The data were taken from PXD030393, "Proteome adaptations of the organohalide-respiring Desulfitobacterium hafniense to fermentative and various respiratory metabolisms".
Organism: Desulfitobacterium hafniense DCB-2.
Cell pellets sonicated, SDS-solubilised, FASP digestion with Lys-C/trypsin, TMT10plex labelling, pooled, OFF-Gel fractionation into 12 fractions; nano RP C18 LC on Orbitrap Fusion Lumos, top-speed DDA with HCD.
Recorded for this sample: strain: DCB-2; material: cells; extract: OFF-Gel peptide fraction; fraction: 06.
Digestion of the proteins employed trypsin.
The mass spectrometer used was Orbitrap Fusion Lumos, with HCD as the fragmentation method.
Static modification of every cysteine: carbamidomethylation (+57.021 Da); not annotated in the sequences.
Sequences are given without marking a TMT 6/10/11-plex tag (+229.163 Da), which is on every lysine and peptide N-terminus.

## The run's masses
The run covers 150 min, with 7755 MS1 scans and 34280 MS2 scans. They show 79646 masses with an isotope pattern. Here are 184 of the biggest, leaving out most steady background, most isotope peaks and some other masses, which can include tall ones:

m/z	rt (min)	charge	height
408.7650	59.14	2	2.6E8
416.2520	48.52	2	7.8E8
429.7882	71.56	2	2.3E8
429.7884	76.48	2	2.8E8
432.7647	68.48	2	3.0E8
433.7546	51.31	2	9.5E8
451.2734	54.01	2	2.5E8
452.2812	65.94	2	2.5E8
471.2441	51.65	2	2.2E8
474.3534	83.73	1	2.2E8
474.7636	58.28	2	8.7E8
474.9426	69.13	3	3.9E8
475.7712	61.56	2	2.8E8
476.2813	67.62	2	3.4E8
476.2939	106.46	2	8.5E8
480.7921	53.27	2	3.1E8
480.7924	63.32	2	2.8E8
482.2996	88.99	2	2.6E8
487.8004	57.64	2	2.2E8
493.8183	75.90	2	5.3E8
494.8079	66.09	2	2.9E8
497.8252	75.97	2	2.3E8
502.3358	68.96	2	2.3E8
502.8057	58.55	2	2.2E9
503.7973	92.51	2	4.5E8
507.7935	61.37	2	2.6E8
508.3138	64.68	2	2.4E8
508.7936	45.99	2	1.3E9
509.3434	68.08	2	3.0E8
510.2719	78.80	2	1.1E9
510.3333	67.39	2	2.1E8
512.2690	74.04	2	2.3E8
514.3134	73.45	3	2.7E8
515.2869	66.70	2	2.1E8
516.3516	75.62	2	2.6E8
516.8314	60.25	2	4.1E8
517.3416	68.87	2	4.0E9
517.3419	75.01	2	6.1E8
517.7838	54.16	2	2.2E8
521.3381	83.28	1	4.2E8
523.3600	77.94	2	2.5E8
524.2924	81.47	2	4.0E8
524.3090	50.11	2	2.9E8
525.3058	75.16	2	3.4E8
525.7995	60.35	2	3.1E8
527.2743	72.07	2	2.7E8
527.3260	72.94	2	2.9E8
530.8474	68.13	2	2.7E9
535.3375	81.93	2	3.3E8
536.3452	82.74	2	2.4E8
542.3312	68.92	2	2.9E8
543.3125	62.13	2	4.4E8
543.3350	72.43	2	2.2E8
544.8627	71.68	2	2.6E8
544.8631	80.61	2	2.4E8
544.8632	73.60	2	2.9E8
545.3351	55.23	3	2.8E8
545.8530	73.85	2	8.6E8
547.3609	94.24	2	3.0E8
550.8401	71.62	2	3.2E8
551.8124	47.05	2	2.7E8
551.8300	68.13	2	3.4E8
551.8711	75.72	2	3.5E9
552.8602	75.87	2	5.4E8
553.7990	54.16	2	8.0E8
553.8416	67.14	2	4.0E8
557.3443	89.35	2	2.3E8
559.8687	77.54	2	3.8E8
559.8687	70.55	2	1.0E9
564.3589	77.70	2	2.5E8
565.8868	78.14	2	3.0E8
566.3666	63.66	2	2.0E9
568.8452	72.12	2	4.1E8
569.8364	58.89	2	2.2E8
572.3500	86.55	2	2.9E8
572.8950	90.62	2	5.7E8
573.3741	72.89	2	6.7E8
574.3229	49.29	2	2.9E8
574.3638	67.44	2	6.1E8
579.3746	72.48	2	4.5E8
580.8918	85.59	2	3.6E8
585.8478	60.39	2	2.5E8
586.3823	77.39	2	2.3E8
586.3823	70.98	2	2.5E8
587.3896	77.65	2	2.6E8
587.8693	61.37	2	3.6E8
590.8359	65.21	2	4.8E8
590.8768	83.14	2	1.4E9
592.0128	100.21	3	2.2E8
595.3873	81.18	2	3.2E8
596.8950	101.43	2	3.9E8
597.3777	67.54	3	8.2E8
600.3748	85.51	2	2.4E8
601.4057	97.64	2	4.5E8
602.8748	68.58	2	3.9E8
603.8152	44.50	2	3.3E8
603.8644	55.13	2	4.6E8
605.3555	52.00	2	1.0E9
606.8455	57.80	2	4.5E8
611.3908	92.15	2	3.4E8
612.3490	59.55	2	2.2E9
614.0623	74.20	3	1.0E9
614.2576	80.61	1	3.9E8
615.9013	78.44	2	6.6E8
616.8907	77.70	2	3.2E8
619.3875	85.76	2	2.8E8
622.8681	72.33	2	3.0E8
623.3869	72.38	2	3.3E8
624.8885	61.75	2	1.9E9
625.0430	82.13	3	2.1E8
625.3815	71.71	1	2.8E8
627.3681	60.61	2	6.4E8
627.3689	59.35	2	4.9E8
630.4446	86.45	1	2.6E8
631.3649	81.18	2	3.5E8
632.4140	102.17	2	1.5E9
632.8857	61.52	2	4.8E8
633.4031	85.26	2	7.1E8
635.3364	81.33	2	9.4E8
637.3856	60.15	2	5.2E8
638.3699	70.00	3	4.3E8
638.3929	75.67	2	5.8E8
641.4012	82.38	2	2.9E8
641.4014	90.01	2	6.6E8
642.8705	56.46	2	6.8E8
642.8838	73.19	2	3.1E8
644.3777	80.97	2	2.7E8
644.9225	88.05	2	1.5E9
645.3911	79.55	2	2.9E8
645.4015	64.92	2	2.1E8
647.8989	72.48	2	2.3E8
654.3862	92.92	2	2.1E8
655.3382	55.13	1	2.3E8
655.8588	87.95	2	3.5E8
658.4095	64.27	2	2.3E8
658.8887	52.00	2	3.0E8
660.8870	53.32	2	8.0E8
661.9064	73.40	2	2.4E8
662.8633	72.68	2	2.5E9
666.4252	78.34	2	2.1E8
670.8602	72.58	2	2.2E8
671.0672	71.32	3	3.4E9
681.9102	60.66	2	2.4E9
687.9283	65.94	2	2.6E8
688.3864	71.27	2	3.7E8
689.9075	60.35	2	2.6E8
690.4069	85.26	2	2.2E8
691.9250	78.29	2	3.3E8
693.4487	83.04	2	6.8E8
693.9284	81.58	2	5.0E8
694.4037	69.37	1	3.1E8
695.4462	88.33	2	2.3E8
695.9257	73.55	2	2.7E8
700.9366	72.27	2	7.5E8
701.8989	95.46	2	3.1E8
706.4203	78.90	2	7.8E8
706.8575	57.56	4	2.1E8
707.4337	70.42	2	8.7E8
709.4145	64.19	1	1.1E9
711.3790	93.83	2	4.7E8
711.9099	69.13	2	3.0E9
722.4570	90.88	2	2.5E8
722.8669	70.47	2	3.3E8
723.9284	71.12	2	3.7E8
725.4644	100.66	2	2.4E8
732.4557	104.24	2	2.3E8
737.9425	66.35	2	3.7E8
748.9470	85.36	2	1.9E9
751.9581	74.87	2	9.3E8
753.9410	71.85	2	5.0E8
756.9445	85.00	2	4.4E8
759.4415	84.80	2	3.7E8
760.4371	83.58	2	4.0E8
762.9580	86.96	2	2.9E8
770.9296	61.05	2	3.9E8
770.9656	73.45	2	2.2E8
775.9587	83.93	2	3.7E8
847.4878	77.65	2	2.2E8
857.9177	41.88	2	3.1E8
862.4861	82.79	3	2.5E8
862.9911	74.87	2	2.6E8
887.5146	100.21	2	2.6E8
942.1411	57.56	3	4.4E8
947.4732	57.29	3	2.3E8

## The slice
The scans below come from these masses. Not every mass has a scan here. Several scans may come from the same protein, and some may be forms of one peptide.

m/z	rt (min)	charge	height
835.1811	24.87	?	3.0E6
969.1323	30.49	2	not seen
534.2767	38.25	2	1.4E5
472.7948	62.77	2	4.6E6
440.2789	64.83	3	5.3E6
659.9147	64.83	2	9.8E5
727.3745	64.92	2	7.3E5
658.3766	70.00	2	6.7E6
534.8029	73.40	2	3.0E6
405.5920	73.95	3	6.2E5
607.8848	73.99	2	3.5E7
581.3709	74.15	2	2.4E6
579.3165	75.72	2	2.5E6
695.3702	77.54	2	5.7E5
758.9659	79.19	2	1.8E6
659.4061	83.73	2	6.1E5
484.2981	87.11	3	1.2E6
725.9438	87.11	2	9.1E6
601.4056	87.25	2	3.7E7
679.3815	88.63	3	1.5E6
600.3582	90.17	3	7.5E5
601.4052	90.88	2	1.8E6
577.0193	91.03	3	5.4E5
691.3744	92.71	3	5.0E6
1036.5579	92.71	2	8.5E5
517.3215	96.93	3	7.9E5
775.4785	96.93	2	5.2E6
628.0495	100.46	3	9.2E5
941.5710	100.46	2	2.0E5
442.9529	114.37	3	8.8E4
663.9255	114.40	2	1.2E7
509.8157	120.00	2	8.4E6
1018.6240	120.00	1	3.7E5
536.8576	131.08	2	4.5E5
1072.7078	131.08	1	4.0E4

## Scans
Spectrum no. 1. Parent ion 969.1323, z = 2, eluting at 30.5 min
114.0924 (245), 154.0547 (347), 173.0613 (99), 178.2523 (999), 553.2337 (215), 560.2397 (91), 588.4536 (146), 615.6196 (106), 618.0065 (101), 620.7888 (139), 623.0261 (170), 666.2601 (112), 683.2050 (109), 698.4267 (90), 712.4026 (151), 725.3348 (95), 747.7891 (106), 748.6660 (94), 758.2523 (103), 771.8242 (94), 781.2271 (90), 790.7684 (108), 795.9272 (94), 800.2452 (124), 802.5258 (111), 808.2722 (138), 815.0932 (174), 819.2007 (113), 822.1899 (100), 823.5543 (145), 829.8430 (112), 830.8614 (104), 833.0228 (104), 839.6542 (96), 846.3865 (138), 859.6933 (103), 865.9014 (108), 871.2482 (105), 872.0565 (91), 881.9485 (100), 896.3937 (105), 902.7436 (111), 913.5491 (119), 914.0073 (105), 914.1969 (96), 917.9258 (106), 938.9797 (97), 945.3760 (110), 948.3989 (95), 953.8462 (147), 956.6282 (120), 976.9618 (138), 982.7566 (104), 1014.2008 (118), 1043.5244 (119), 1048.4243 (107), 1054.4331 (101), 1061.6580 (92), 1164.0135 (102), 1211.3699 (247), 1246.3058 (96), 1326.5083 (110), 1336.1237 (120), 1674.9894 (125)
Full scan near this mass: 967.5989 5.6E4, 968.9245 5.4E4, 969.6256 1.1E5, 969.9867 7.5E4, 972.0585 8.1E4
What each peak is: none
Leading candidate: unknown

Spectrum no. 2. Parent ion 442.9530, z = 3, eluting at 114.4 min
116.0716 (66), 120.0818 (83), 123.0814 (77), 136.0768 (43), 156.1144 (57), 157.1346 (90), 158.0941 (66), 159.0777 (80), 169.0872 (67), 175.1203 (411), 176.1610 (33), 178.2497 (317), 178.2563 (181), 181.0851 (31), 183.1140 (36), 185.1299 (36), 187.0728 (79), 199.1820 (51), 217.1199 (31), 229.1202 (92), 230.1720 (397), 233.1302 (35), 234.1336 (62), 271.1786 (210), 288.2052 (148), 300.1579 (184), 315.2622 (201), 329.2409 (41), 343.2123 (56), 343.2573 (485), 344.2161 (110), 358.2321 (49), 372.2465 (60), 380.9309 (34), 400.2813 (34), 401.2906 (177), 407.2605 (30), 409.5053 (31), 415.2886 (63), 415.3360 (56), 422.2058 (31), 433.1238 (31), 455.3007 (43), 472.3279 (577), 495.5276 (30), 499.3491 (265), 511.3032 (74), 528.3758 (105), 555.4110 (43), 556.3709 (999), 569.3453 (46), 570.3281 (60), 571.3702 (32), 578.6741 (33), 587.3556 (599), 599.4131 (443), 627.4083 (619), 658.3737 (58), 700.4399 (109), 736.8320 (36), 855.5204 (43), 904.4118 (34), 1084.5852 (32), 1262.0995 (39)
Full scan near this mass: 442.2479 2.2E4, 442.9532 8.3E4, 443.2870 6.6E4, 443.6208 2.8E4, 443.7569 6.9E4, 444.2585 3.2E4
What each peak is: 556.3709 b4; 627.4083 b5; 587.3556 y5; 472.3279 y4; 343.2573 b1; 599.4131 a5; 175.1203 y1; 230.1720 whole tag; 499.3491 b3; 271.1786 y2-NH3; 315.2622 a1; 300.1579 internal-ALD; 401.2906 y3; 288.2052 y2; 700.4399 y6; 528.3758 a4; 229.1202 internal-LD; 157.1346 internal-AL-CO; 159.0777 internal-DA-CO; 187.0728 internal-DA; 158.0941 y1-NH3; 570.3281 y5-NH3; 569.3453 y5-H2O; 855.5204 b7; 455.3007 y4-NH3; 185.1299 internal-AL
Leading candidate: LVGGALDALLR
Confidence: confident
Source protein: 6,7-dimethyl-8-ribityllumazine synthase (ribH, B8FXB6)

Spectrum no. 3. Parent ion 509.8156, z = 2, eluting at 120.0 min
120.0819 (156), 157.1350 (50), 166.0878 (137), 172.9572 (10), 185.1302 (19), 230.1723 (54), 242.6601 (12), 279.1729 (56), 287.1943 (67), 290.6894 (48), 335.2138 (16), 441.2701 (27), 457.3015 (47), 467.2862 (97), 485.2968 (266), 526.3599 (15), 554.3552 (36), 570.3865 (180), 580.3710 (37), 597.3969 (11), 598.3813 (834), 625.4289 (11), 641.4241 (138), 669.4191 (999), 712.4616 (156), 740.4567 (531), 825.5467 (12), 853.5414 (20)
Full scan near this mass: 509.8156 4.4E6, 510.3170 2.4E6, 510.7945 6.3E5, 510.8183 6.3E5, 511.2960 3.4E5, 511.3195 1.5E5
What each peak is: 669.4191 b5; 598.3813 b4; 740.4567 b6; 485.2968 b3; 570.3865 a4; 120.0819 Imm-F; 712.4616 a6; 641.4241 a5; 166.0878 y1; 467.2862 b3-H2O; 287.1943 b1; 279.1729 y2; 230.1723 whole tag; 157.1350 internal-LA-CO; 457.3015 a3; 580.3710 b4-H2O; 853.5414 b7; 185.1302 internal-LA; 825.5467 a7
Leading candidate: GPTLAALF
Confidence: confident
Source protein: Dipeptidase (Dhaf_2770, B8FX75)

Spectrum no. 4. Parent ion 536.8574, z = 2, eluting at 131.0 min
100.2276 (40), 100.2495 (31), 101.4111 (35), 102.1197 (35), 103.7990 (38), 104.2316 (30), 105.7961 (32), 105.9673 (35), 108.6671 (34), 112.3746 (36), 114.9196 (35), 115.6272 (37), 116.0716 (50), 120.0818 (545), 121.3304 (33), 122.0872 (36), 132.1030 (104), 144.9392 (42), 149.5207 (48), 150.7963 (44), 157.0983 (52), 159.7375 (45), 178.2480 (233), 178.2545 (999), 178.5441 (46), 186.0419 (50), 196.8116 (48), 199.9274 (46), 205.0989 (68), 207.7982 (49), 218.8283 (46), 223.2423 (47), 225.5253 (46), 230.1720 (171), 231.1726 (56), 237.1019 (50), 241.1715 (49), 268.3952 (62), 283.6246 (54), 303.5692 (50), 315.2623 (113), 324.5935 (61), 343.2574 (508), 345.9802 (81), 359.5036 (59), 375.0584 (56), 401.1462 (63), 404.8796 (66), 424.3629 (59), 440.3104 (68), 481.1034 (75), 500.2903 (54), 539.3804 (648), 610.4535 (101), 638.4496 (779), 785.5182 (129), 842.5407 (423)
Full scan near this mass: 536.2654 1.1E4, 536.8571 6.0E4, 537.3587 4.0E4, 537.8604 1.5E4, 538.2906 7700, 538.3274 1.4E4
What each peak is: 638.4496 b4; 539.3804 b3; 120.0818 Imm-F; 343.2574 b1; 842.5407 b6; 230.1720 whole tag; 785.5182 b5; 315.2623 a1; 132.1030 y1; 610.4535 a4; 205.0989 internal-FG; 440.3104 b2; 231.1726 y2; 500.2903 internal-PVVFG; 157.0983 internal-GV
Leading candidate: LPVVFGVL
Confidence: confident
Source protein: 6,7-dimethyl-8-ribityllumazine synthase (ribH, B8FXB6)

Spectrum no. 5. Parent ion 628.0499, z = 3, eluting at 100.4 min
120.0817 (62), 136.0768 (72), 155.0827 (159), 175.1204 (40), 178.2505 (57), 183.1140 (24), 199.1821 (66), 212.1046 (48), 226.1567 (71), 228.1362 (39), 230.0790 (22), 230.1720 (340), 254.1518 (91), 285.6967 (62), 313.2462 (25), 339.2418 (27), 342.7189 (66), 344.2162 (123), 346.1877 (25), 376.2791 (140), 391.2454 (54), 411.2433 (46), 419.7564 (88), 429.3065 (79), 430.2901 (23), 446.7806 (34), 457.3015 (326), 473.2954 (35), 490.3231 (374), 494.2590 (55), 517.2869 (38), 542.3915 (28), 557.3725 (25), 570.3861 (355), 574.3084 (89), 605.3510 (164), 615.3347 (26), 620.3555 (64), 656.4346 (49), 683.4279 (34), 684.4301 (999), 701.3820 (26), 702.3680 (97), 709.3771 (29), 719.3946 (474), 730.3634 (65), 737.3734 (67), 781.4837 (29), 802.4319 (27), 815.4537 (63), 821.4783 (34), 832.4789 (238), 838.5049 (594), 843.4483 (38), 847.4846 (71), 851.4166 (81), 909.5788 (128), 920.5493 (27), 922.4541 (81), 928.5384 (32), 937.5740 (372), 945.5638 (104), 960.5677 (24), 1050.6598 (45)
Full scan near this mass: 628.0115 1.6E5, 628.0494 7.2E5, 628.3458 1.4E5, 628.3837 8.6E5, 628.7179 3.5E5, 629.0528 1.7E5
What each peak is: 684.4301 b4; 838.5049 b6; 719.3946 y4; 490.3231 y2; 937.5740 b7; 570.3861 b3; 230.1720 whole tag; 457.3015 b2; 832.4789 y5; 605.3510 y3; 155.0827 internal-PG; 376.2791 y1; 909.5788 a7; 344.2162 b1; 945.5638 y6; 702.3680 y4-NH3; 254.1518 internal-PGV; 429.3065 a2; 815.4537 y5-NH3; 656.4346 a4; 212.1046 internal-NP; 1050.6598 b8; 228.1362 internal-LN; 473.2954 y2-NH3; 821.4783 b6-NH3; 928.5384 y6-NH3; 781.4837 b5; 542.3915 a3; 920.5493 b7-NH3; 701.3820 y4-H2O; 230.0790 internal-ND
Leading candidate: NLLNPGVIINDNK
Confidence: confident
Source protein: D-lactate dehydrogenase (cytochrome) (Dhaf_3228, B8G1J4)

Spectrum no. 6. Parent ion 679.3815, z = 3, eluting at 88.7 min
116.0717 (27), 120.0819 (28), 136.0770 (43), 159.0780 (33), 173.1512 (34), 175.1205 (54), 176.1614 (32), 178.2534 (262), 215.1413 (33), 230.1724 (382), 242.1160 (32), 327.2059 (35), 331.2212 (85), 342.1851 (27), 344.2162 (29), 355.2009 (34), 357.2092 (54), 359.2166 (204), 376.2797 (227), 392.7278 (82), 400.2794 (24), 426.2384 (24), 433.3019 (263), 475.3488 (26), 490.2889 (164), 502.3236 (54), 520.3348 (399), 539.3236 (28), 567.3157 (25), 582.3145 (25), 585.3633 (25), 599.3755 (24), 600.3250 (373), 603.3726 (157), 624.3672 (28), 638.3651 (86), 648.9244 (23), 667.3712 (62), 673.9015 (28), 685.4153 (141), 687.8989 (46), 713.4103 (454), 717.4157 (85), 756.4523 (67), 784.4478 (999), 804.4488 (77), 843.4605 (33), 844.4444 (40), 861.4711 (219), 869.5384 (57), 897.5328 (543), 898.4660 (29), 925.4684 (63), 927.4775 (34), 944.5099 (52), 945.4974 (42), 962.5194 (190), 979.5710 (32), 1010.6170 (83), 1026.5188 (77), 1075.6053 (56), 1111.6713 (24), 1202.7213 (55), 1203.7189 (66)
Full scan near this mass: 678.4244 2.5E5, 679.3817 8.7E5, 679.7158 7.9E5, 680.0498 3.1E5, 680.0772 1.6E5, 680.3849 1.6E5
What each peak is: 784.4478 b6; 897.5328 b7; 713.4103 b5; 520.3348 y3; 230.1724 whole tag; 600.3250 b4; 433.3019 y2; 376.2797 y1; 861.4711 y7-CH4SO; 359.2166 b1; 962.5194 y8-CH4SO; 603.3726 y4-CH4SO; 685.4153 a5; 717.4157 y5-CH4SO; 331.2212 a1; 1010.6170 b8; 804.4488 y6-CH4SO; 1026.5188 y8; 756.4523 a6; 925.4684 y7; 667.3712 y4; 869.5384 a7; 1075.6053 y9-CH4SO; 502.3236 y3-H2O; 355.2009 internal-PSGI; 159.0780 internal-TG; 215.1413 internal-IT; 242.1160 internal-PSG; 539.3236 internal-PSGIAL; 582.3145 b4-H2O; 426.2384 internal-PSGIA; 1111.6713 b9
Leading candidate: EPSGIALITGSNM[+15.9949]SGK
Confidence: confident
Source protein: DNA mismatch repair protein MutS domain protein (Dhaf_3595, B8FQS5)

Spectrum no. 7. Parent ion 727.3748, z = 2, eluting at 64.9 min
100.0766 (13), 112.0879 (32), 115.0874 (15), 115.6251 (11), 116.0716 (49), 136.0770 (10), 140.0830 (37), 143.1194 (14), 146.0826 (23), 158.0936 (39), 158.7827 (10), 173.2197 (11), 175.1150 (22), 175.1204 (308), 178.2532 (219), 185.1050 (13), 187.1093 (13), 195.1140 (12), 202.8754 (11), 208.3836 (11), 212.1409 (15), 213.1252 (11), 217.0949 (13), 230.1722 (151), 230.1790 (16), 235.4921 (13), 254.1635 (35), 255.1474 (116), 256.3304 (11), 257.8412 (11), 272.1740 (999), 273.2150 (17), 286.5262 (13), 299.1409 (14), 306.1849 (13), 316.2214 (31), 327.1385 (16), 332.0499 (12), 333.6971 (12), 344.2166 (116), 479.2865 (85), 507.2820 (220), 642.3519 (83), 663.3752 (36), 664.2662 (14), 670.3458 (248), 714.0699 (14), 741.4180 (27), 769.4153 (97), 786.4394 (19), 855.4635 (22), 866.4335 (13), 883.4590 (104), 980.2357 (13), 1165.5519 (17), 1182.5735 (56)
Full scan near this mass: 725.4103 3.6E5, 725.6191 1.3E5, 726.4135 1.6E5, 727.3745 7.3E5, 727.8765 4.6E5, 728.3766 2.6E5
What each peak is: 272.1740 y2; 175.1204 y1; 670.3458 b3; 507.2820 b2; 230.1722 whole tag; 255.1474 y2-NH3; 344.2166 b1; 883.4590 b5; 769.4153 b4; 479.2865 a2; 642.3519 a3; 1182.5735 b8; 158.0936 y1-NH3; 254.1635 y2-H2O; 112.0879 Imm-R-NH3; 316.2214 a1; 741.4180 a4; 855.4635 a5; 1165.5519 b8-NH3; 327.1385 internal-YY; 299.1409 internal-YY-CO; 866.4335 b5-NH3; 136.0770 Imm-Y
Leading candidate: NYYVNPSDPR
Confidence: confident
Source protein: D-lactate dehydrogenase (cytochrome) (Dhaf_3228, B8G1J4)

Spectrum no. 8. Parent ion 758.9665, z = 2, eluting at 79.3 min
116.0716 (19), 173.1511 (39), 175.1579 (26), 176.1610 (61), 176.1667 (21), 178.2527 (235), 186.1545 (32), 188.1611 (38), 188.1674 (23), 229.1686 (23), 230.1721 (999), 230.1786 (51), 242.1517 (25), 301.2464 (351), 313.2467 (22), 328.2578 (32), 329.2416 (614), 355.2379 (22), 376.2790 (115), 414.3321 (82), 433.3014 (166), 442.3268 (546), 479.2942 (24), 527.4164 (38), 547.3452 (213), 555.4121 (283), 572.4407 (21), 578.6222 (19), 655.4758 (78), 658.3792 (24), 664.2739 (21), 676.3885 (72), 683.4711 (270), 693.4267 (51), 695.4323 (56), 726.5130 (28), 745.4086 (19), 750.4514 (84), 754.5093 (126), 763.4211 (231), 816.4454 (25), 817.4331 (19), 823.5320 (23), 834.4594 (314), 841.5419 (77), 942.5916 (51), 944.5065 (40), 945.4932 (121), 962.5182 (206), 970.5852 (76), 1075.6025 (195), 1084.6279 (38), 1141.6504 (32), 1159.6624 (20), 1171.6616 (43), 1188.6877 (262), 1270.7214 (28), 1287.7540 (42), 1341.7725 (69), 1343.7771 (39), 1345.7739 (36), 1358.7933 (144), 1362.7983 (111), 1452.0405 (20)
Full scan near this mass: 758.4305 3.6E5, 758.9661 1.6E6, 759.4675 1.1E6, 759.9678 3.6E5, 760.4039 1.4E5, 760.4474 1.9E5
What each peak is: 230.1721 whole tag; 329.2416 b1; 442.3268 b2; 301.2464 a1; 834.4594 y6; 555.4121 b3; 683.4711 b4; 1188.6877 y9; 763.4211 y5; 547.3452 y3; 962.5182 y7; 1075.6025 y8; 433.3014 y2; 754.5093 b5; 945.4932 y7-NH3; 376.2790 y1; 750.4514 precursor-NH3^2+; 414.3321 a2; 655.4758 a4; 841.5419 b6; 970.5852 b7; 676.3885 y4; 942.5916 a7; 1171.6616 y9-NH3; 944.5065 y7-H2O; 1084.6279 b8; 527.4164 a3; 1141.6504 b9; 726.5130 a5; 816.4454 y6-H2O; 242.1517 internal-LQ; 658.3792 y4-H2O; 823.5320 b6-H2O; 355.2379 internal-LLQ; 817.4331 y6-NH3; 745.4086 y5-H2O
Leading candidate: VLLQASENGK
Confidence: confident
Source protein: D-lactate dehydrogenase (cytochrome) (Dhaf_3228, B8G1J4)

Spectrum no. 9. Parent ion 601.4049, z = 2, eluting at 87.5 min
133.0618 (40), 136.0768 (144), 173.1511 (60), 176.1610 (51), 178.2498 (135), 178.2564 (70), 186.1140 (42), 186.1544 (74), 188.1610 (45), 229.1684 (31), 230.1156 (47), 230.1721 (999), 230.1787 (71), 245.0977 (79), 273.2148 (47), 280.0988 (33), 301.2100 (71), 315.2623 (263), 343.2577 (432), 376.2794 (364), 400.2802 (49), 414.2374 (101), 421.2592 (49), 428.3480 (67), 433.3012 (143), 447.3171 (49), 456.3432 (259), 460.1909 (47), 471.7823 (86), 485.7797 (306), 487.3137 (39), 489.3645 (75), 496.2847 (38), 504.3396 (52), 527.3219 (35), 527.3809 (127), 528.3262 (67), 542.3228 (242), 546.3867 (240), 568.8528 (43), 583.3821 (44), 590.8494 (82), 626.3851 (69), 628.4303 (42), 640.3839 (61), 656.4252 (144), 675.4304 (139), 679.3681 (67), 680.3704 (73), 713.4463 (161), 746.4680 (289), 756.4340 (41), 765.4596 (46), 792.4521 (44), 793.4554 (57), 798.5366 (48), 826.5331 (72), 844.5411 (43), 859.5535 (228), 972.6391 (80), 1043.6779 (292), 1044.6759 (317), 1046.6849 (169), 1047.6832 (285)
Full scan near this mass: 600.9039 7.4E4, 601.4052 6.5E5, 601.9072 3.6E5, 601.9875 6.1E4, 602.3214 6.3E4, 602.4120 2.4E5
What each peak is: 230.1721 whole tag; 343.2577 b1; 376.2794 y1; 746.4680 y5; 315.2623 a1; 456.3432 b2; 546.3867 y3; 859.5535 y6; 713.4463 b5; 656.4252 b4; 675.4304 y4; 527.3809 b3; 489.3645 y2; 826.5331 b6; 428.3480 a2; 798.5366 a6; 628.4303 a4
Leading candidate: LIAEGLK
Confidence: confident
Source protein: 6,7-dimethyl-8-ribityllumazine synthase (ribH, B8FXB6)

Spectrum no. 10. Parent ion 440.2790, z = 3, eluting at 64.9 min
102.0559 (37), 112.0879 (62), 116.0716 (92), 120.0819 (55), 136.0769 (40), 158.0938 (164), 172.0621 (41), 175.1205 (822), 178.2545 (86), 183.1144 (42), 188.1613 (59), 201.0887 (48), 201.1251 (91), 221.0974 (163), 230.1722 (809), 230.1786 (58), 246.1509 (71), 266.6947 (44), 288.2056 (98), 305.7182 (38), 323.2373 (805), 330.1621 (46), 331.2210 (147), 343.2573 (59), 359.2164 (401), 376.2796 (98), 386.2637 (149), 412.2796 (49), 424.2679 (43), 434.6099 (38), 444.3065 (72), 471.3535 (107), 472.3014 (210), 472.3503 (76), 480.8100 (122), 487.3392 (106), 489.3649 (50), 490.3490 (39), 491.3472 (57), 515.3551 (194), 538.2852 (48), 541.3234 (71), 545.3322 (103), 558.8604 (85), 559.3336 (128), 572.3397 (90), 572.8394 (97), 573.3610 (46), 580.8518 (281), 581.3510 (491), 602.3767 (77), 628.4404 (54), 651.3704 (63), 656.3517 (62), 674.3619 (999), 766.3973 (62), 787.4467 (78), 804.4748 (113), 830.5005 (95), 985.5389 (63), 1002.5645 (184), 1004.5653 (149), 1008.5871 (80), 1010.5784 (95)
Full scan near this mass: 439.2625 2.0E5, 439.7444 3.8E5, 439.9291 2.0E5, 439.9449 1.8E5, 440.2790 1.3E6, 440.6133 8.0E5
What each peak is: 674.3619 b4; 175.1205 y1; 230.1722 whole tag; 323.2373 y3^2+; 359.2164 b1; 472.3014 b2; 515.3551 y2-NH3; 158.0938 y1-NH3; 331.2210 a1; 559.3336 b3; 480.8100 y6^2+; 471.3535 internal-LK; 830.5005 y5-NH3; 201.1251 internal-IS; 787.4467 b5; 444.3065 a2; 541.3234 b3-H2O; 112.0879 Imm-R-NH3; 656.3517 b4-H2O; 628.4404 y3-NH3; 266.6947 y2^2+; 424.2679 y5^2+; 183.1144 internal-IS-H2O; 102.0559 Imm-E
Leading candidate: EISDLKR
Confidence: confident
Source protein: D-lactate dehydrogenase (cytochrome) (Dhaf_3228, B8G1J4)

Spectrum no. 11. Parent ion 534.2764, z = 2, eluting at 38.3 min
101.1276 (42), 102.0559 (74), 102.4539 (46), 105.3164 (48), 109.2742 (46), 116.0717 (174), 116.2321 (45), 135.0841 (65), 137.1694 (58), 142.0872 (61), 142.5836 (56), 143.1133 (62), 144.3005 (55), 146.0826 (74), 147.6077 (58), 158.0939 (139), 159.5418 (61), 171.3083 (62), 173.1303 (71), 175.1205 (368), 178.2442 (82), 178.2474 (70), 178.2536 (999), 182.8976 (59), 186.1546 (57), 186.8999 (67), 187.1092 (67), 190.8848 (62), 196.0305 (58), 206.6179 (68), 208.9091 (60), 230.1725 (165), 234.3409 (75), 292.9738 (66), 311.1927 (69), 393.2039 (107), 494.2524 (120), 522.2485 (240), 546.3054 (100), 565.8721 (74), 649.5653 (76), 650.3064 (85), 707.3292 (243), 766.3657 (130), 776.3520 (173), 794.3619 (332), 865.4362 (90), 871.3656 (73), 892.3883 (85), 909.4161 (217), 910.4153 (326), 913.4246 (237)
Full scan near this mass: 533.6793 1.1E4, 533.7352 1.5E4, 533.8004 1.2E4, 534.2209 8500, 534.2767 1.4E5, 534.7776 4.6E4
What each peak is: 175.1205 y1; 794.3619 b5; 707.3292 b4; 522.2485 b2; 776.3520 b5-H2O; 230.1725 whole tag; 158.0939 y1-NH3; 766.3657 a5; 494.2524 a2; 393.2039 b1; 546.3054 y5; 650.3064 b3; 102.0559 Imm-E
Leading candidate: M[+31.9898]EQGSVR
Confidence: probable
Source protein: Aspartyl/glutamyl-tRNA(Asn/Gln) amidotransferase subunit B (gatB, B8FP47)

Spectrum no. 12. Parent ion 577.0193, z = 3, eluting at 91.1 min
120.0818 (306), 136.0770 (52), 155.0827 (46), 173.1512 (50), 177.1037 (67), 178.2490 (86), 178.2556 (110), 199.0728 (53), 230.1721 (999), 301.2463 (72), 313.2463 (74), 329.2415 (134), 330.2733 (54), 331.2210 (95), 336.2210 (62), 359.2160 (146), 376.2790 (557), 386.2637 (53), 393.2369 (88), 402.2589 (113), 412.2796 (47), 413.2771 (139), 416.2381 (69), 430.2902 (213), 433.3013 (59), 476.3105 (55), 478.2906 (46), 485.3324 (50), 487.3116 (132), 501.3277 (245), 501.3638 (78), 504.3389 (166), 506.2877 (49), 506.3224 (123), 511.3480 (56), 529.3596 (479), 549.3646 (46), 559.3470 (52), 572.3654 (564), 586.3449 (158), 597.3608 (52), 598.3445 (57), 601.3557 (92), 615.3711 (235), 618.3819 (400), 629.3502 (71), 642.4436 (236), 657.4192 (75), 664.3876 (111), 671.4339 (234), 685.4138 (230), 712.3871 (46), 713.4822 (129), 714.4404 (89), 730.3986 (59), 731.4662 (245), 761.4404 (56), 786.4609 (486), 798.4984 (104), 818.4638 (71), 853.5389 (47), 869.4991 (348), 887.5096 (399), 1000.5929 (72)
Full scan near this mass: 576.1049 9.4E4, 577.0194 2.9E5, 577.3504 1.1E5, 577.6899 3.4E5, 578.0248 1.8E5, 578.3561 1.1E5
What each peak is: 230.1721 whole tag; 376.2790 y1; 501.3277 a3; 685.4138 b5; 586.3449 b4; 664.3876 y5; 798.4984 b6; 657.4192 a5; 818.4638 y7; 416.2381 b2; 433.3013 y2; 761.4404 y6; 559.3470 y4-H2O
Leading candidate: GEIGVILGPSGSGK
Confidence: confident
Source protein: ABC transporter related (Dhaf_1693, B8FPS5)
Probable co-eluting peptide: TAVAVDTIINQK, charge 3, m/z 577.69; its peaks: 402.2589 b2; 504.3389 y2; 572.3654 b4; 618.3819 y3; 671.4339 b5; 731.4662 y4; 786.4609 b6; 887.5096 b7; 1000.5929 b8

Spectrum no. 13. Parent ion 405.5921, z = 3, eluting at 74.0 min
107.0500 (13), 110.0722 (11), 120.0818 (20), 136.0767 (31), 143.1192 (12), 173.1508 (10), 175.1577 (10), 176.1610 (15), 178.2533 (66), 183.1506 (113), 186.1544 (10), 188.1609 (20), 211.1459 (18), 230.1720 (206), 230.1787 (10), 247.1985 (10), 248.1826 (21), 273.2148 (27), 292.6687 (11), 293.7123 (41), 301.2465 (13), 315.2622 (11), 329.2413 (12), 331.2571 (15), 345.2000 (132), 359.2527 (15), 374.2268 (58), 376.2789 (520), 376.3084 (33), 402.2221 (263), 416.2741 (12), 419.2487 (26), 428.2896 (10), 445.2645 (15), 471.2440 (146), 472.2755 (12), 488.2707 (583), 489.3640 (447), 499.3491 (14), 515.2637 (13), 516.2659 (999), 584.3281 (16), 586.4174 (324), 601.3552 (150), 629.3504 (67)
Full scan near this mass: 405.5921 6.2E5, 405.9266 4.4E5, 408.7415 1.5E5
What each peak is: 516.2659 b3; 488.2707 a3; 376.2789 y1; 489.3640 y2; 586.4174 y3; 402.2221 b2; 230.1720 whole tag; 601.3552 a4; 345.2000 b1; 183.1506 internal-IP-CO; 629.3504 b4; 374.2268 a2; 293.7123 y3^2+; 211.1459 internal-IP; 359.2527 y1-NH3
Leading candidate: DGNIPLK
Confidence: confident
Source protein: Dipeptidase (Dhaf_2770, B8FX75)

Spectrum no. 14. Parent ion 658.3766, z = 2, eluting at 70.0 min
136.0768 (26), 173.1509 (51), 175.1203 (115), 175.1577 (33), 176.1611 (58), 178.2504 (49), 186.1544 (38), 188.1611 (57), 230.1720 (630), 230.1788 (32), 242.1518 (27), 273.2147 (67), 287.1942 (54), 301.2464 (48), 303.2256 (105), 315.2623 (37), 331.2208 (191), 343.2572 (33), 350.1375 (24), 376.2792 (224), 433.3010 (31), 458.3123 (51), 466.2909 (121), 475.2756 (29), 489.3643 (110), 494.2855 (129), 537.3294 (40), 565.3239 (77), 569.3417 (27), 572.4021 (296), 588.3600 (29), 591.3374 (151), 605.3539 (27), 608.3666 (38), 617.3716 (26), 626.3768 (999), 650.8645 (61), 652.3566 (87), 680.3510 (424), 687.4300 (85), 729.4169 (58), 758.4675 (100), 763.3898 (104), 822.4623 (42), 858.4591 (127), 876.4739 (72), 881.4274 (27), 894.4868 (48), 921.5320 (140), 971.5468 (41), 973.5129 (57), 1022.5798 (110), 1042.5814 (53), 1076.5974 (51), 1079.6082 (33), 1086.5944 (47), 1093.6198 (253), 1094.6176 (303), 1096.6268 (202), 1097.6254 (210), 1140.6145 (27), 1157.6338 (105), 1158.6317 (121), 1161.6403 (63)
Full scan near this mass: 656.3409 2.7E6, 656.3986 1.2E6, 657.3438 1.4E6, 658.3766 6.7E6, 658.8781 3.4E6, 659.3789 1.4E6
What each peak is: 626.3768 precursor-CH4SO^2+; 230.1720 whole tag; 680.3510 b4; 572.4021 y3-CH4SO; 376.2792 y1; 331.2208 b1; 921.5320 y6-CH4SO; 494.2855 b2; 466.2909 a2; 489.3643 y2; 303.2256 a1; 763.3898 b5-CH4SO; 758.4675 y5-CH4SO; 652.3566 a4; 687.4300 y4-CH4SO; 565.3239 b3; 876.4739 b6-CH4SO; 822.4623 y5; 537.3294 a3; 136.0768 Imm-Y; 350.1375 internal-YAD
Leading candidate: TYADM[+15.9949]LK
Confidence: confident
Source protein: DNA mismatch repair protein MutS domain protein (Dhaf_3595, B8FQS5)
Probable co-eluting peptide: LNSNAEIAVR, charge 2, m/z 658.39; its peaks: 175.1203 y1; 458.3123 y4; 729.4169 b5; 858.4591 b6; 971.5468 b7; 973.5129 y9; 1042.5814 b8

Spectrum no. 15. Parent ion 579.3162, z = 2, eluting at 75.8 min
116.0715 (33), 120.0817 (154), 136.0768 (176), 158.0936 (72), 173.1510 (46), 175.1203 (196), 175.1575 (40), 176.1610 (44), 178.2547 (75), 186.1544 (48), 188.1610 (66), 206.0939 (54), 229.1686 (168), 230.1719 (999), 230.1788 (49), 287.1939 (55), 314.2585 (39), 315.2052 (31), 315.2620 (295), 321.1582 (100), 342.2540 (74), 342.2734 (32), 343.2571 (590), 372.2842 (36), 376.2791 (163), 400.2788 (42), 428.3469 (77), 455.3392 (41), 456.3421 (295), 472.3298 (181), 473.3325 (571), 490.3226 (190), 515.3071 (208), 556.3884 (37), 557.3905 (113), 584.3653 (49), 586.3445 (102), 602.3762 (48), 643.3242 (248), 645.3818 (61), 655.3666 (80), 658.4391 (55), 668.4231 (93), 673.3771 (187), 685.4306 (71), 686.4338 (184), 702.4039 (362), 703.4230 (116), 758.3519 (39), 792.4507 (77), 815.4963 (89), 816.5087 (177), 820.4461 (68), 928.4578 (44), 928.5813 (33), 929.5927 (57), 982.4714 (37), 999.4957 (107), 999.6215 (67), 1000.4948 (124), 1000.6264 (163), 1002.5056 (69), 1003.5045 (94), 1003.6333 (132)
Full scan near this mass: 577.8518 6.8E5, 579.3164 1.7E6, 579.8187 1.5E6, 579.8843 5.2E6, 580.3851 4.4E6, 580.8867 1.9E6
What each peak is: 230.1719 whole tag; 643.3242 y5; 515.3071 b3; 175.1203 y1; 673.3771 b5; 136.0768 Imm-Y; 120.0817 Imm-F; 586.3445 b4; 321.1582 y2-NH3; 655.3666 b5-H2O; 792.4507 a6; 158.0936 y1-NH3; 820.4461 b6; 645.3818 a5; 287.1939 b1; 400.2788 b2; 758.3519 y6; 372.2842 a2
Leading candidate: GIDASFYR
Confidence: confident
Source protein: D-lactate dehydrogenase (cytochrome) (Dhaf_3228, B8G1J4)

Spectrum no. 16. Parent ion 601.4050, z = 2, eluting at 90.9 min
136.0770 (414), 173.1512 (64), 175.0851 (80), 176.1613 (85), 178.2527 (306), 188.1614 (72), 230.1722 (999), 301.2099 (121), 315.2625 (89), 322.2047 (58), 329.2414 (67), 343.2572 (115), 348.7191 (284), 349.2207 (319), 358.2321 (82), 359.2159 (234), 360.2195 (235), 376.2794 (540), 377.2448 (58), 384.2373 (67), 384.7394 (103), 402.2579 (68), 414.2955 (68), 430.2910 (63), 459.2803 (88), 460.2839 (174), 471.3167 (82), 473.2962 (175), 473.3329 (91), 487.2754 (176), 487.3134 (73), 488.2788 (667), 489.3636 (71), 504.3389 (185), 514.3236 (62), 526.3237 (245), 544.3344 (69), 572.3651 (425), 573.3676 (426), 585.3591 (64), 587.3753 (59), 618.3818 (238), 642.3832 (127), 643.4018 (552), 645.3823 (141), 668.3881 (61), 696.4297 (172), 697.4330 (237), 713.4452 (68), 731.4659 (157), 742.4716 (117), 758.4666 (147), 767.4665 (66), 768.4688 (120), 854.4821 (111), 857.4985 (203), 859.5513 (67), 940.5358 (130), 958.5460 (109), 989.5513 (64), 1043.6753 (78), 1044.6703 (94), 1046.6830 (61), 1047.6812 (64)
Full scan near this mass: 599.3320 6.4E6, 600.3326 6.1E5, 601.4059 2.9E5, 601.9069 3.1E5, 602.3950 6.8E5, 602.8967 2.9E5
What each peak is: 230.1722 whole tag; 376.2794 y1; 343.2572 b1; 315.2625 a1; 471.3167 b3; 489.3636 y2; 713.4452 b5; 414.2955 b2; 859.5513 y6
Leading candidate: LAGIEIK
Confidence: probable
Source protein: DNA mismatch repair protein MutS domain protein (Dhaf_3595, B8FQS5)

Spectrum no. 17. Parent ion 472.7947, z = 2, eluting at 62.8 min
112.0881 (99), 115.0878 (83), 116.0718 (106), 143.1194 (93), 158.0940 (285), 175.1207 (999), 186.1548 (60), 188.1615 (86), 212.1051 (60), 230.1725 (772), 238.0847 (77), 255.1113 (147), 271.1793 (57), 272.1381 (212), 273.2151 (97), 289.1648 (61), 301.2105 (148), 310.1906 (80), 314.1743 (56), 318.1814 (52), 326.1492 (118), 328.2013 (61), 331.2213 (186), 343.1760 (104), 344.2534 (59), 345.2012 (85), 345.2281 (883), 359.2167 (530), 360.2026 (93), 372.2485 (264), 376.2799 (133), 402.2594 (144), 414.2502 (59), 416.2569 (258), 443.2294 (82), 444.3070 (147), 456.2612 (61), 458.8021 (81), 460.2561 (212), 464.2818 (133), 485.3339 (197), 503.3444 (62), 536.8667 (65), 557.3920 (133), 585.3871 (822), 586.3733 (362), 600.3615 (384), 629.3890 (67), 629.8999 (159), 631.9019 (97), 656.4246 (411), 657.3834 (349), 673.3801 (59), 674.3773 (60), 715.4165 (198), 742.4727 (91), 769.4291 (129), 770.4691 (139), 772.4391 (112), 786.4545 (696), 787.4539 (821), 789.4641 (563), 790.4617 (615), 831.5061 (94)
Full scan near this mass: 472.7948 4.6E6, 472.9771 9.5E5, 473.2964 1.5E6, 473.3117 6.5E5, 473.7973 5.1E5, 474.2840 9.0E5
What each peak is: 175.1207 y1; 345.2281 y3; 230.1725 whole tag; 600.3615 b4; 657.3834 b5; 158.0940 y1-NH3; 372.2485 b2; 460.2561 y4; 485.3339 b3; 301.2105 b1; 770.4691 b6; 464.2818 precursor-NH3^2+; 112.0881 Imm-R-NH3; 273.2151 a1; 742.4727 a6; 443.2294 y4-NH3; 629.3890 a5; 328.2013 y3-NH3; 344.2534 a2; 271.1793 y2-NH3
Leading candidate: AALN[+0.9840]GIR
Confidence: confident
Source protein: GIY-YIG nuclease family protein (Dhaf_1088, B8FZS4)

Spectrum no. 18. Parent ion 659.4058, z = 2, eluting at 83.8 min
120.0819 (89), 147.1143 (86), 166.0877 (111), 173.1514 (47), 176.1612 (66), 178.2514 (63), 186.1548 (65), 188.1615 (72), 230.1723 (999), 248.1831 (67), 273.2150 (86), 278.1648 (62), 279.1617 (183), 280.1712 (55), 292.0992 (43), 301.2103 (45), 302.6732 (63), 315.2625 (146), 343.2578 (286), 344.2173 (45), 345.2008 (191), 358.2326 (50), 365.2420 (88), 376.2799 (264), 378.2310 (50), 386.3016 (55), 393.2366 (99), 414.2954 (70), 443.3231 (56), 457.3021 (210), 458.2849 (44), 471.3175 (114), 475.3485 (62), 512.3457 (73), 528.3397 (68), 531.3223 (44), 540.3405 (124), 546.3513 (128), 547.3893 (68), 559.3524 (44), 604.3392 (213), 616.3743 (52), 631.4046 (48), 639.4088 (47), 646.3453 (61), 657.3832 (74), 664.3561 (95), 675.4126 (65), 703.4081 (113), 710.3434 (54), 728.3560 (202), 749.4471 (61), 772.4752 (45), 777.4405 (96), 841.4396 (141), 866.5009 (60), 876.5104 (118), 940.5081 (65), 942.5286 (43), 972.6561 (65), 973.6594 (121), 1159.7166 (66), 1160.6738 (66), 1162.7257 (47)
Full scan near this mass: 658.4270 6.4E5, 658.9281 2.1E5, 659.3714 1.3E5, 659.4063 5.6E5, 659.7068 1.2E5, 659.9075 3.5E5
What each peak is: 230.1723 whole tag; 343.2578 b1; 376.2799 y1; 315.2625 a1; 471.3175 b2; 657.3832 b4; 528.3397 b3; 475.3485 y2; 443.3231 a2; 942.5286 b6
Leading candidate: LQGEWVK
Confidence: confident
Source protein: DNA mismatch repair protein MutS domain protein (Dhaf_3595, B8FQS5)

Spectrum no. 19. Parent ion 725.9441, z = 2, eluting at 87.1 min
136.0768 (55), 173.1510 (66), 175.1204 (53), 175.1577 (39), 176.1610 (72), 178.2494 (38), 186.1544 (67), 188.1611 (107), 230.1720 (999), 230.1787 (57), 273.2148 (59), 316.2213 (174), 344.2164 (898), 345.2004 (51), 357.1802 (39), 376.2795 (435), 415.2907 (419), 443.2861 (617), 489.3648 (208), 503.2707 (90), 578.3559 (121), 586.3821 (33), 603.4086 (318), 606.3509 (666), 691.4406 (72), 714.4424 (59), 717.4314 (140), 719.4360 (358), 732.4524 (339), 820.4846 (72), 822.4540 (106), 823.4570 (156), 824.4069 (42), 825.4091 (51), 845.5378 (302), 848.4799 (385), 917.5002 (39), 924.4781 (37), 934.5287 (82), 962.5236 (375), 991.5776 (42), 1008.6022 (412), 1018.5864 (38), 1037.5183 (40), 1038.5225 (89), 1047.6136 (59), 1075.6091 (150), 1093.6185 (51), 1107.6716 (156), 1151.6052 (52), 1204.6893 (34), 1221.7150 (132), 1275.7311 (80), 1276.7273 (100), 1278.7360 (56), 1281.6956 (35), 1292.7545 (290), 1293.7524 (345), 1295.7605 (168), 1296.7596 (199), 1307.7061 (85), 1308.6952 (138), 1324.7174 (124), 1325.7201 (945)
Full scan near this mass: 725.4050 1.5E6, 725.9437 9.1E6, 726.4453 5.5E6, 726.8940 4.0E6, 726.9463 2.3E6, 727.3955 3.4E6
What each peak is: 230.1720 whole tag; 344.2164 b1; 606.3509 b3; 443.2861 b2; 376.2795 y1; 415.2907 a2; 1008.6022 y6; 848.4799 b5; 962.5236 b6; 719.4360 b4; 732.4524 y4; 603.4086 y3; 845.5378 y5; 489.3648 y2; 316.2213 a1; 1107.6716 y7; 1075.6091 b7; 717.4314 precursor-NH3^2+; 578.3559 a3; 934.5287 a6; 691.4406 a4; 820.4846 a5; 1047.6136 a7; 714.4424 y4-H2O; 136.0768 Imm-Y; 991.5776 y6-NH3; 357.1802 internal-LEN; 586.3821 y3-NH3
Leading candidate: NVYLENLK
Confidence: confident
Source protein: D-lactate dehydrogenase (cytochrome) (Dhaf_3228, B8G1J4)

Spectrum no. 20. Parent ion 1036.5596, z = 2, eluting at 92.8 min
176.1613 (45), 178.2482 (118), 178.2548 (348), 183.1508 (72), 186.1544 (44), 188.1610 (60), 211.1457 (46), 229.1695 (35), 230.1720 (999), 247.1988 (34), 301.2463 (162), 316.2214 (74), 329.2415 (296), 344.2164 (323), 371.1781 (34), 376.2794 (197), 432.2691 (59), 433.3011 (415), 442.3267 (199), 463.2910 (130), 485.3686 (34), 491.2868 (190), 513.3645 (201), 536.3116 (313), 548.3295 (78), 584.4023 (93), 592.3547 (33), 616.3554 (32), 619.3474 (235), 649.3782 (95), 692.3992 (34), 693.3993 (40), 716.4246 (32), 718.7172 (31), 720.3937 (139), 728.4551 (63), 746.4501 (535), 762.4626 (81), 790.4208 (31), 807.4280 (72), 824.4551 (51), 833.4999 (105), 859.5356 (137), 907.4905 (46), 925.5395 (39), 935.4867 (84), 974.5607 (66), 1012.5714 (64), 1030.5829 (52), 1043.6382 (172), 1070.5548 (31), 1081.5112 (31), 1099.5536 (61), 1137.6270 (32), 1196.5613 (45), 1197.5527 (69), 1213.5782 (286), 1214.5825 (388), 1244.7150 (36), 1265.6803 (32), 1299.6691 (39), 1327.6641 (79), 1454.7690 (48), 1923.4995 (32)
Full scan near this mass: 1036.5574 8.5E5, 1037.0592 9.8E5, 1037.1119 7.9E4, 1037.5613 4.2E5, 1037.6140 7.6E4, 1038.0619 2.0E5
What each peak is: 230.1720 whole tag; 746.4501 y4; 1214.5825 b8 iso1; 344.2164 b1; 536.3116 y2; 1213.5782 b8; 619.3474 b3; 376.2794 y1; 491.2868 b2; 720.3937 b4; 859.5356 y5; 463.2910 a2; 935.4867 b6; 316.2214 a1; 807.4280 b5; 974.5607 y6; 907.4905 a6; 1196.5613 b8-NH3; 692.3992 a4; 371.1781 internal-PIC; 1137.6270 y7; 1265.6803 y8
Leading candidate: NFQTSQYDLPICK
Confidence: confident
Source protein: Aspartyl/glutamyl-tRNA(Asn/Gln) amidotransferase subunit B (gatB, B8FP47)

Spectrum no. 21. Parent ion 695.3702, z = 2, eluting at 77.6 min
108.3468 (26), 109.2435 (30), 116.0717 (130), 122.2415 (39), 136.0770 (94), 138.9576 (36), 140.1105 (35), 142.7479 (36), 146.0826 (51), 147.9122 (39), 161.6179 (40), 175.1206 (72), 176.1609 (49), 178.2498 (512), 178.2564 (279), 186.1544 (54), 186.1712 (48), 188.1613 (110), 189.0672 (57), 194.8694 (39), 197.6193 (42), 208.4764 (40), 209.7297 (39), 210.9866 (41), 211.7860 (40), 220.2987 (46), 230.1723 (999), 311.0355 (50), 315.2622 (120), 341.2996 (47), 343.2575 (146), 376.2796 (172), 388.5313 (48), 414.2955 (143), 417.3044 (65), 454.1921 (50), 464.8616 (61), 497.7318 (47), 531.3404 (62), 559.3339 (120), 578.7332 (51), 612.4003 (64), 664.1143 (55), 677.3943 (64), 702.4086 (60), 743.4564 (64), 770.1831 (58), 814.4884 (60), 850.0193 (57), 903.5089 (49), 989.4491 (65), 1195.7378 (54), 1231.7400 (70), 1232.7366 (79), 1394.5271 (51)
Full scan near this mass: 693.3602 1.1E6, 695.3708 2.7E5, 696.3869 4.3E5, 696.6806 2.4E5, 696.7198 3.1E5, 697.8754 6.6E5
What each peak is: none
Leading candidate: no reliable match

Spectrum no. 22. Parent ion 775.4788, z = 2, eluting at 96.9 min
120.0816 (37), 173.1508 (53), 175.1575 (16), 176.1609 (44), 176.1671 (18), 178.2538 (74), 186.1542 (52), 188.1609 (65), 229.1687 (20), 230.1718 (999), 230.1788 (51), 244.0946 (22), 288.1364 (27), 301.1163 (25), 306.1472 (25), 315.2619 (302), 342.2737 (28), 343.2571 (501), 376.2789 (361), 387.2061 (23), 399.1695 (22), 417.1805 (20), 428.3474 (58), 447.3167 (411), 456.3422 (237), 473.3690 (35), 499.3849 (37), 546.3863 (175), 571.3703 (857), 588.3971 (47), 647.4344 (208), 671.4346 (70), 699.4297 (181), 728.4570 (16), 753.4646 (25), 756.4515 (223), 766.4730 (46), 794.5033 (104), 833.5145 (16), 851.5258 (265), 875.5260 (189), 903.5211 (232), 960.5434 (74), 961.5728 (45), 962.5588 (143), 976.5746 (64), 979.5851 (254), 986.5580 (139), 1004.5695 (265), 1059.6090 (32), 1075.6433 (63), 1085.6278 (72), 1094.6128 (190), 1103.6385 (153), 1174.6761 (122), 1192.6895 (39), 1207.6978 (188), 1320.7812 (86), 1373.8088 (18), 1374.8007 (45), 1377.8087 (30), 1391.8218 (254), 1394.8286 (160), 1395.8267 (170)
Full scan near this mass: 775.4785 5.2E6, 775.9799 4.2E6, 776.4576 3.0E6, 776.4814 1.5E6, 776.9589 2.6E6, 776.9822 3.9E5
What each peak is: 230.1718 whole tag; 571.3703 b3; 343.2571 b1; 447.3167 y2; 376.2789 y1; 315.2619 a1; 851.5258 y6; 1004.5695 b7; 979.5851 y7; 456.3422 b2; 903.5211 b6; 756.4515 b5; 647.4344 y4; 1094.6128 y8; 875.5260 a6; 1207.6978 y9; 699.4297 b4; 546.3863 y3; 1103.6385 b8; 962.5588 y7-NH3; 986.5580 b7-H2O; 1174.6761 b9; 794.5033 y5; 1085.6278 b8-H2O; 671.4346 a4; 976.5746 a7; 1075.6433 a8; 428.3474 a2; 766.4730 precursor-H2O^2+; 961.5728 y7-H2O; 120.0816 Imm-F; 288.1364 internal-GFT-H2O; 301.1163 internal-DQG; 306.1472 internal-GFT; 244.0946 internal-DQ; 728.4570 a5; 833.5145 y6-H2O
Leading candidate: LLDQGFTVAK
Confidence: confident
Source protein: GIY-YIG nuclease family protein (Dhaf_1088, B8FZS4)

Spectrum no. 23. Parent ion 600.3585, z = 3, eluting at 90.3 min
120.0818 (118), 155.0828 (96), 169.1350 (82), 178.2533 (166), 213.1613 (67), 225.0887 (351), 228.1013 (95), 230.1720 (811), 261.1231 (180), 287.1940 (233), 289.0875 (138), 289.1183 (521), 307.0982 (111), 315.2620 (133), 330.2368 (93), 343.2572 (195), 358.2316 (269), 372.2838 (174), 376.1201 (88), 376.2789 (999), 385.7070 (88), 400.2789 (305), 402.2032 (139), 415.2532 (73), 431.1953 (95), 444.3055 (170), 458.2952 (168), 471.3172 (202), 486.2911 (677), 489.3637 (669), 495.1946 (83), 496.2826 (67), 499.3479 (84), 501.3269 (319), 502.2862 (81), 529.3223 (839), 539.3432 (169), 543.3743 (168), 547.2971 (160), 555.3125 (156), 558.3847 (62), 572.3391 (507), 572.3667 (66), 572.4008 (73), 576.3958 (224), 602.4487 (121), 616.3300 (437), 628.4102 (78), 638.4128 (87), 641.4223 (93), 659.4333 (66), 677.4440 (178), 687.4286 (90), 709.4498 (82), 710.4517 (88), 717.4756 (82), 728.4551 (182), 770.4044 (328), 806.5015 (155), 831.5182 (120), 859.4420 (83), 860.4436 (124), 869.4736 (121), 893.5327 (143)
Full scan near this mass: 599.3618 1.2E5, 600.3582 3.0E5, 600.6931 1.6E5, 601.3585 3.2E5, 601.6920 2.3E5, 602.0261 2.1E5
What each peak is: none
Leading candidate: no peptide assigned

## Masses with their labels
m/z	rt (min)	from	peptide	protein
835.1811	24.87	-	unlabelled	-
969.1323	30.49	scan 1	unlabelled	-
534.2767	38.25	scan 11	M[+31.9898]EQGSVR	gatB
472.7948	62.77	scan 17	AALN[+0.9840]GIR	GIY-YIG nuclease family protein (B8FZS4)
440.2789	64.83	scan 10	EISDLKR	D-lactate dehydrogenase (cytochrome) (B8G1J4)
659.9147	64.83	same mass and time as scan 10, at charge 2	EISDLKR	D-lactate dehydrogenase (cytochrome) (B8G1J4)
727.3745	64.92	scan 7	NYYVNPSDPR	D-lactate dehydrogenase (cytochrome) (B8G1J4)
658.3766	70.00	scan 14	TYADM[+15.9949]LK	DNA mismatch repair protein MutS domain protein (B8FQS5)
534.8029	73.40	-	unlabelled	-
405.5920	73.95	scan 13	DGNIPLK	Dipeptidase (B8FX75)
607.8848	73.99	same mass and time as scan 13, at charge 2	DGNIPLK	Dipeptidase (B8FX75)
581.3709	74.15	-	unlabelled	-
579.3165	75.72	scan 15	GIDASFYR	D-lactate dehydrogenase (cytochrome) (B8G1J4)
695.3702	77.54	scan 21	unlabelled	-
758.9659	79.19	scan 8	VLLQASENGK	D-lactate dehydrogenase (cytochrome) (B8G1J4)
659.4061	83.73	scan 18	LQGEWVK	DNA mismatch repair protein MutS domain protein (B8FQS5)
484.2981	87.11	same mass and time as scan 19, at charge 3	NVYLENLK	D-lactate dehydrogenase (cytochrome) (B8G1J4)
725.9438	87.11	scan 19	NVYLENLK	D-lactate dehydrogenase (cytochrome) (B8G1J4)
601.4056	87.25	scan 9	LIAEGLK	ribH
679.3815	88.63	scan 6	EPSGIALITGSNM[+15.9949]SGK	DNA mismatch repair protein MutS domain protein (B8FQS5)
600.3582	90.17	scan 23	unlabelled	-
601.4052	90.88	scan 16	LAGIEIK	DNA mismatch repair protein MutS domain protein (B8FQS5)
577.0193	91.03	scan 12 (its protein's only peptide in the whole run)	GEIGVILGPSGSGK	ABC transporter related (B8FPS5) (rests on one peptide)
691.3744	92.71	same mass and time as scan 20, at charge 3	NFQTSQYDLPICK	gatB
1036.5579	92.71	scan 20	NFQTSQYDLPICK	gatB
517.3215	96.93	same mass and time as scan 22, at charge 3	LLDQGFTVAK	GIY-YIG nuclease family protein (B8FZS4)
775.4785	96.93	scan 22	LLDQGFTVAK	GIY-YIG nuclease family protein (B8FZS4)
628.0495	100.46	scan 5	NLLNPGVIINDNK	D-lactate dehydrogenase (cytochrome) (B8G1J4)
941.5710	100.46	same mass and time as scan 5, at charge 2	NLLNPGVIINDNK	D-lactate dehydrogenase (cytochrome) (B8G1J4)
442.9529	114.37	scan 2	LVGGALDALLR	ribH
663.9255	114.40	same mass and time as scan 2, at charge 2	LVGGALDALLR	ribH
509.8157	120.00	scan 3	GPTLAALF	Dipeptidase (B8FX75)
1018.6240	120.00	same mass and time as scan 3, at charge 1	GPTLAALF	Dipeptidase (B8FX75)
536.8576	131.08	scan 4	LPVVFGVL	ribH
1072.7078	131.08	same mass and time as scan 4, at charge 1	LPVVFGVL	ribH

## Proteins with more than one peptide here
- Scans 2, 4 and 9: 3 peptides of 6,7-dimethyl-8-ribityllumazine synthase (ribH, B8FXB6). These scans cover residues 8-14, 30-40 and 109-116 of its 154 residues.
- Scans 3 and 13: 2 peptides of Dipeptidase (Dhaf_2770, B8FX75). These scans cover residues 121-128 and 135-141 of its 467 residues.
- Scans 5, 7, 8, 10, 15 and 19: 6 peptides of D-lactate dehydrogenase (cytochrome) (Dhaf_3228, B8G1J4). These scans cover residues 12-21, 64-71, 541-561, 601-607 and 818-827 of its 978 residues.
- Scans 6, 14, 16 and 18: 4 peptides of DNA mismatch repair protein MutS domain protein (Dhaf_3595, B8FQS5). These scans cover residues 98-104, 277-283, 425-440 and 599-605 of its 607 residues.
- Scans 11 and 20: 2 peptides of Aspartyl/glutamyl-tRNA(Asn/Gln) amidotransferase subunit B (gatB, B8FP47). These scans cover residues 93-105 and 194-200 of its 484 residues.
- Scans 17 and 22: 2 peptides of GIY-YIG nuclease family protein (Dhaf_1088, B8FZS4). These scans cover residues 41-47 and 106-115 of its 116 residues.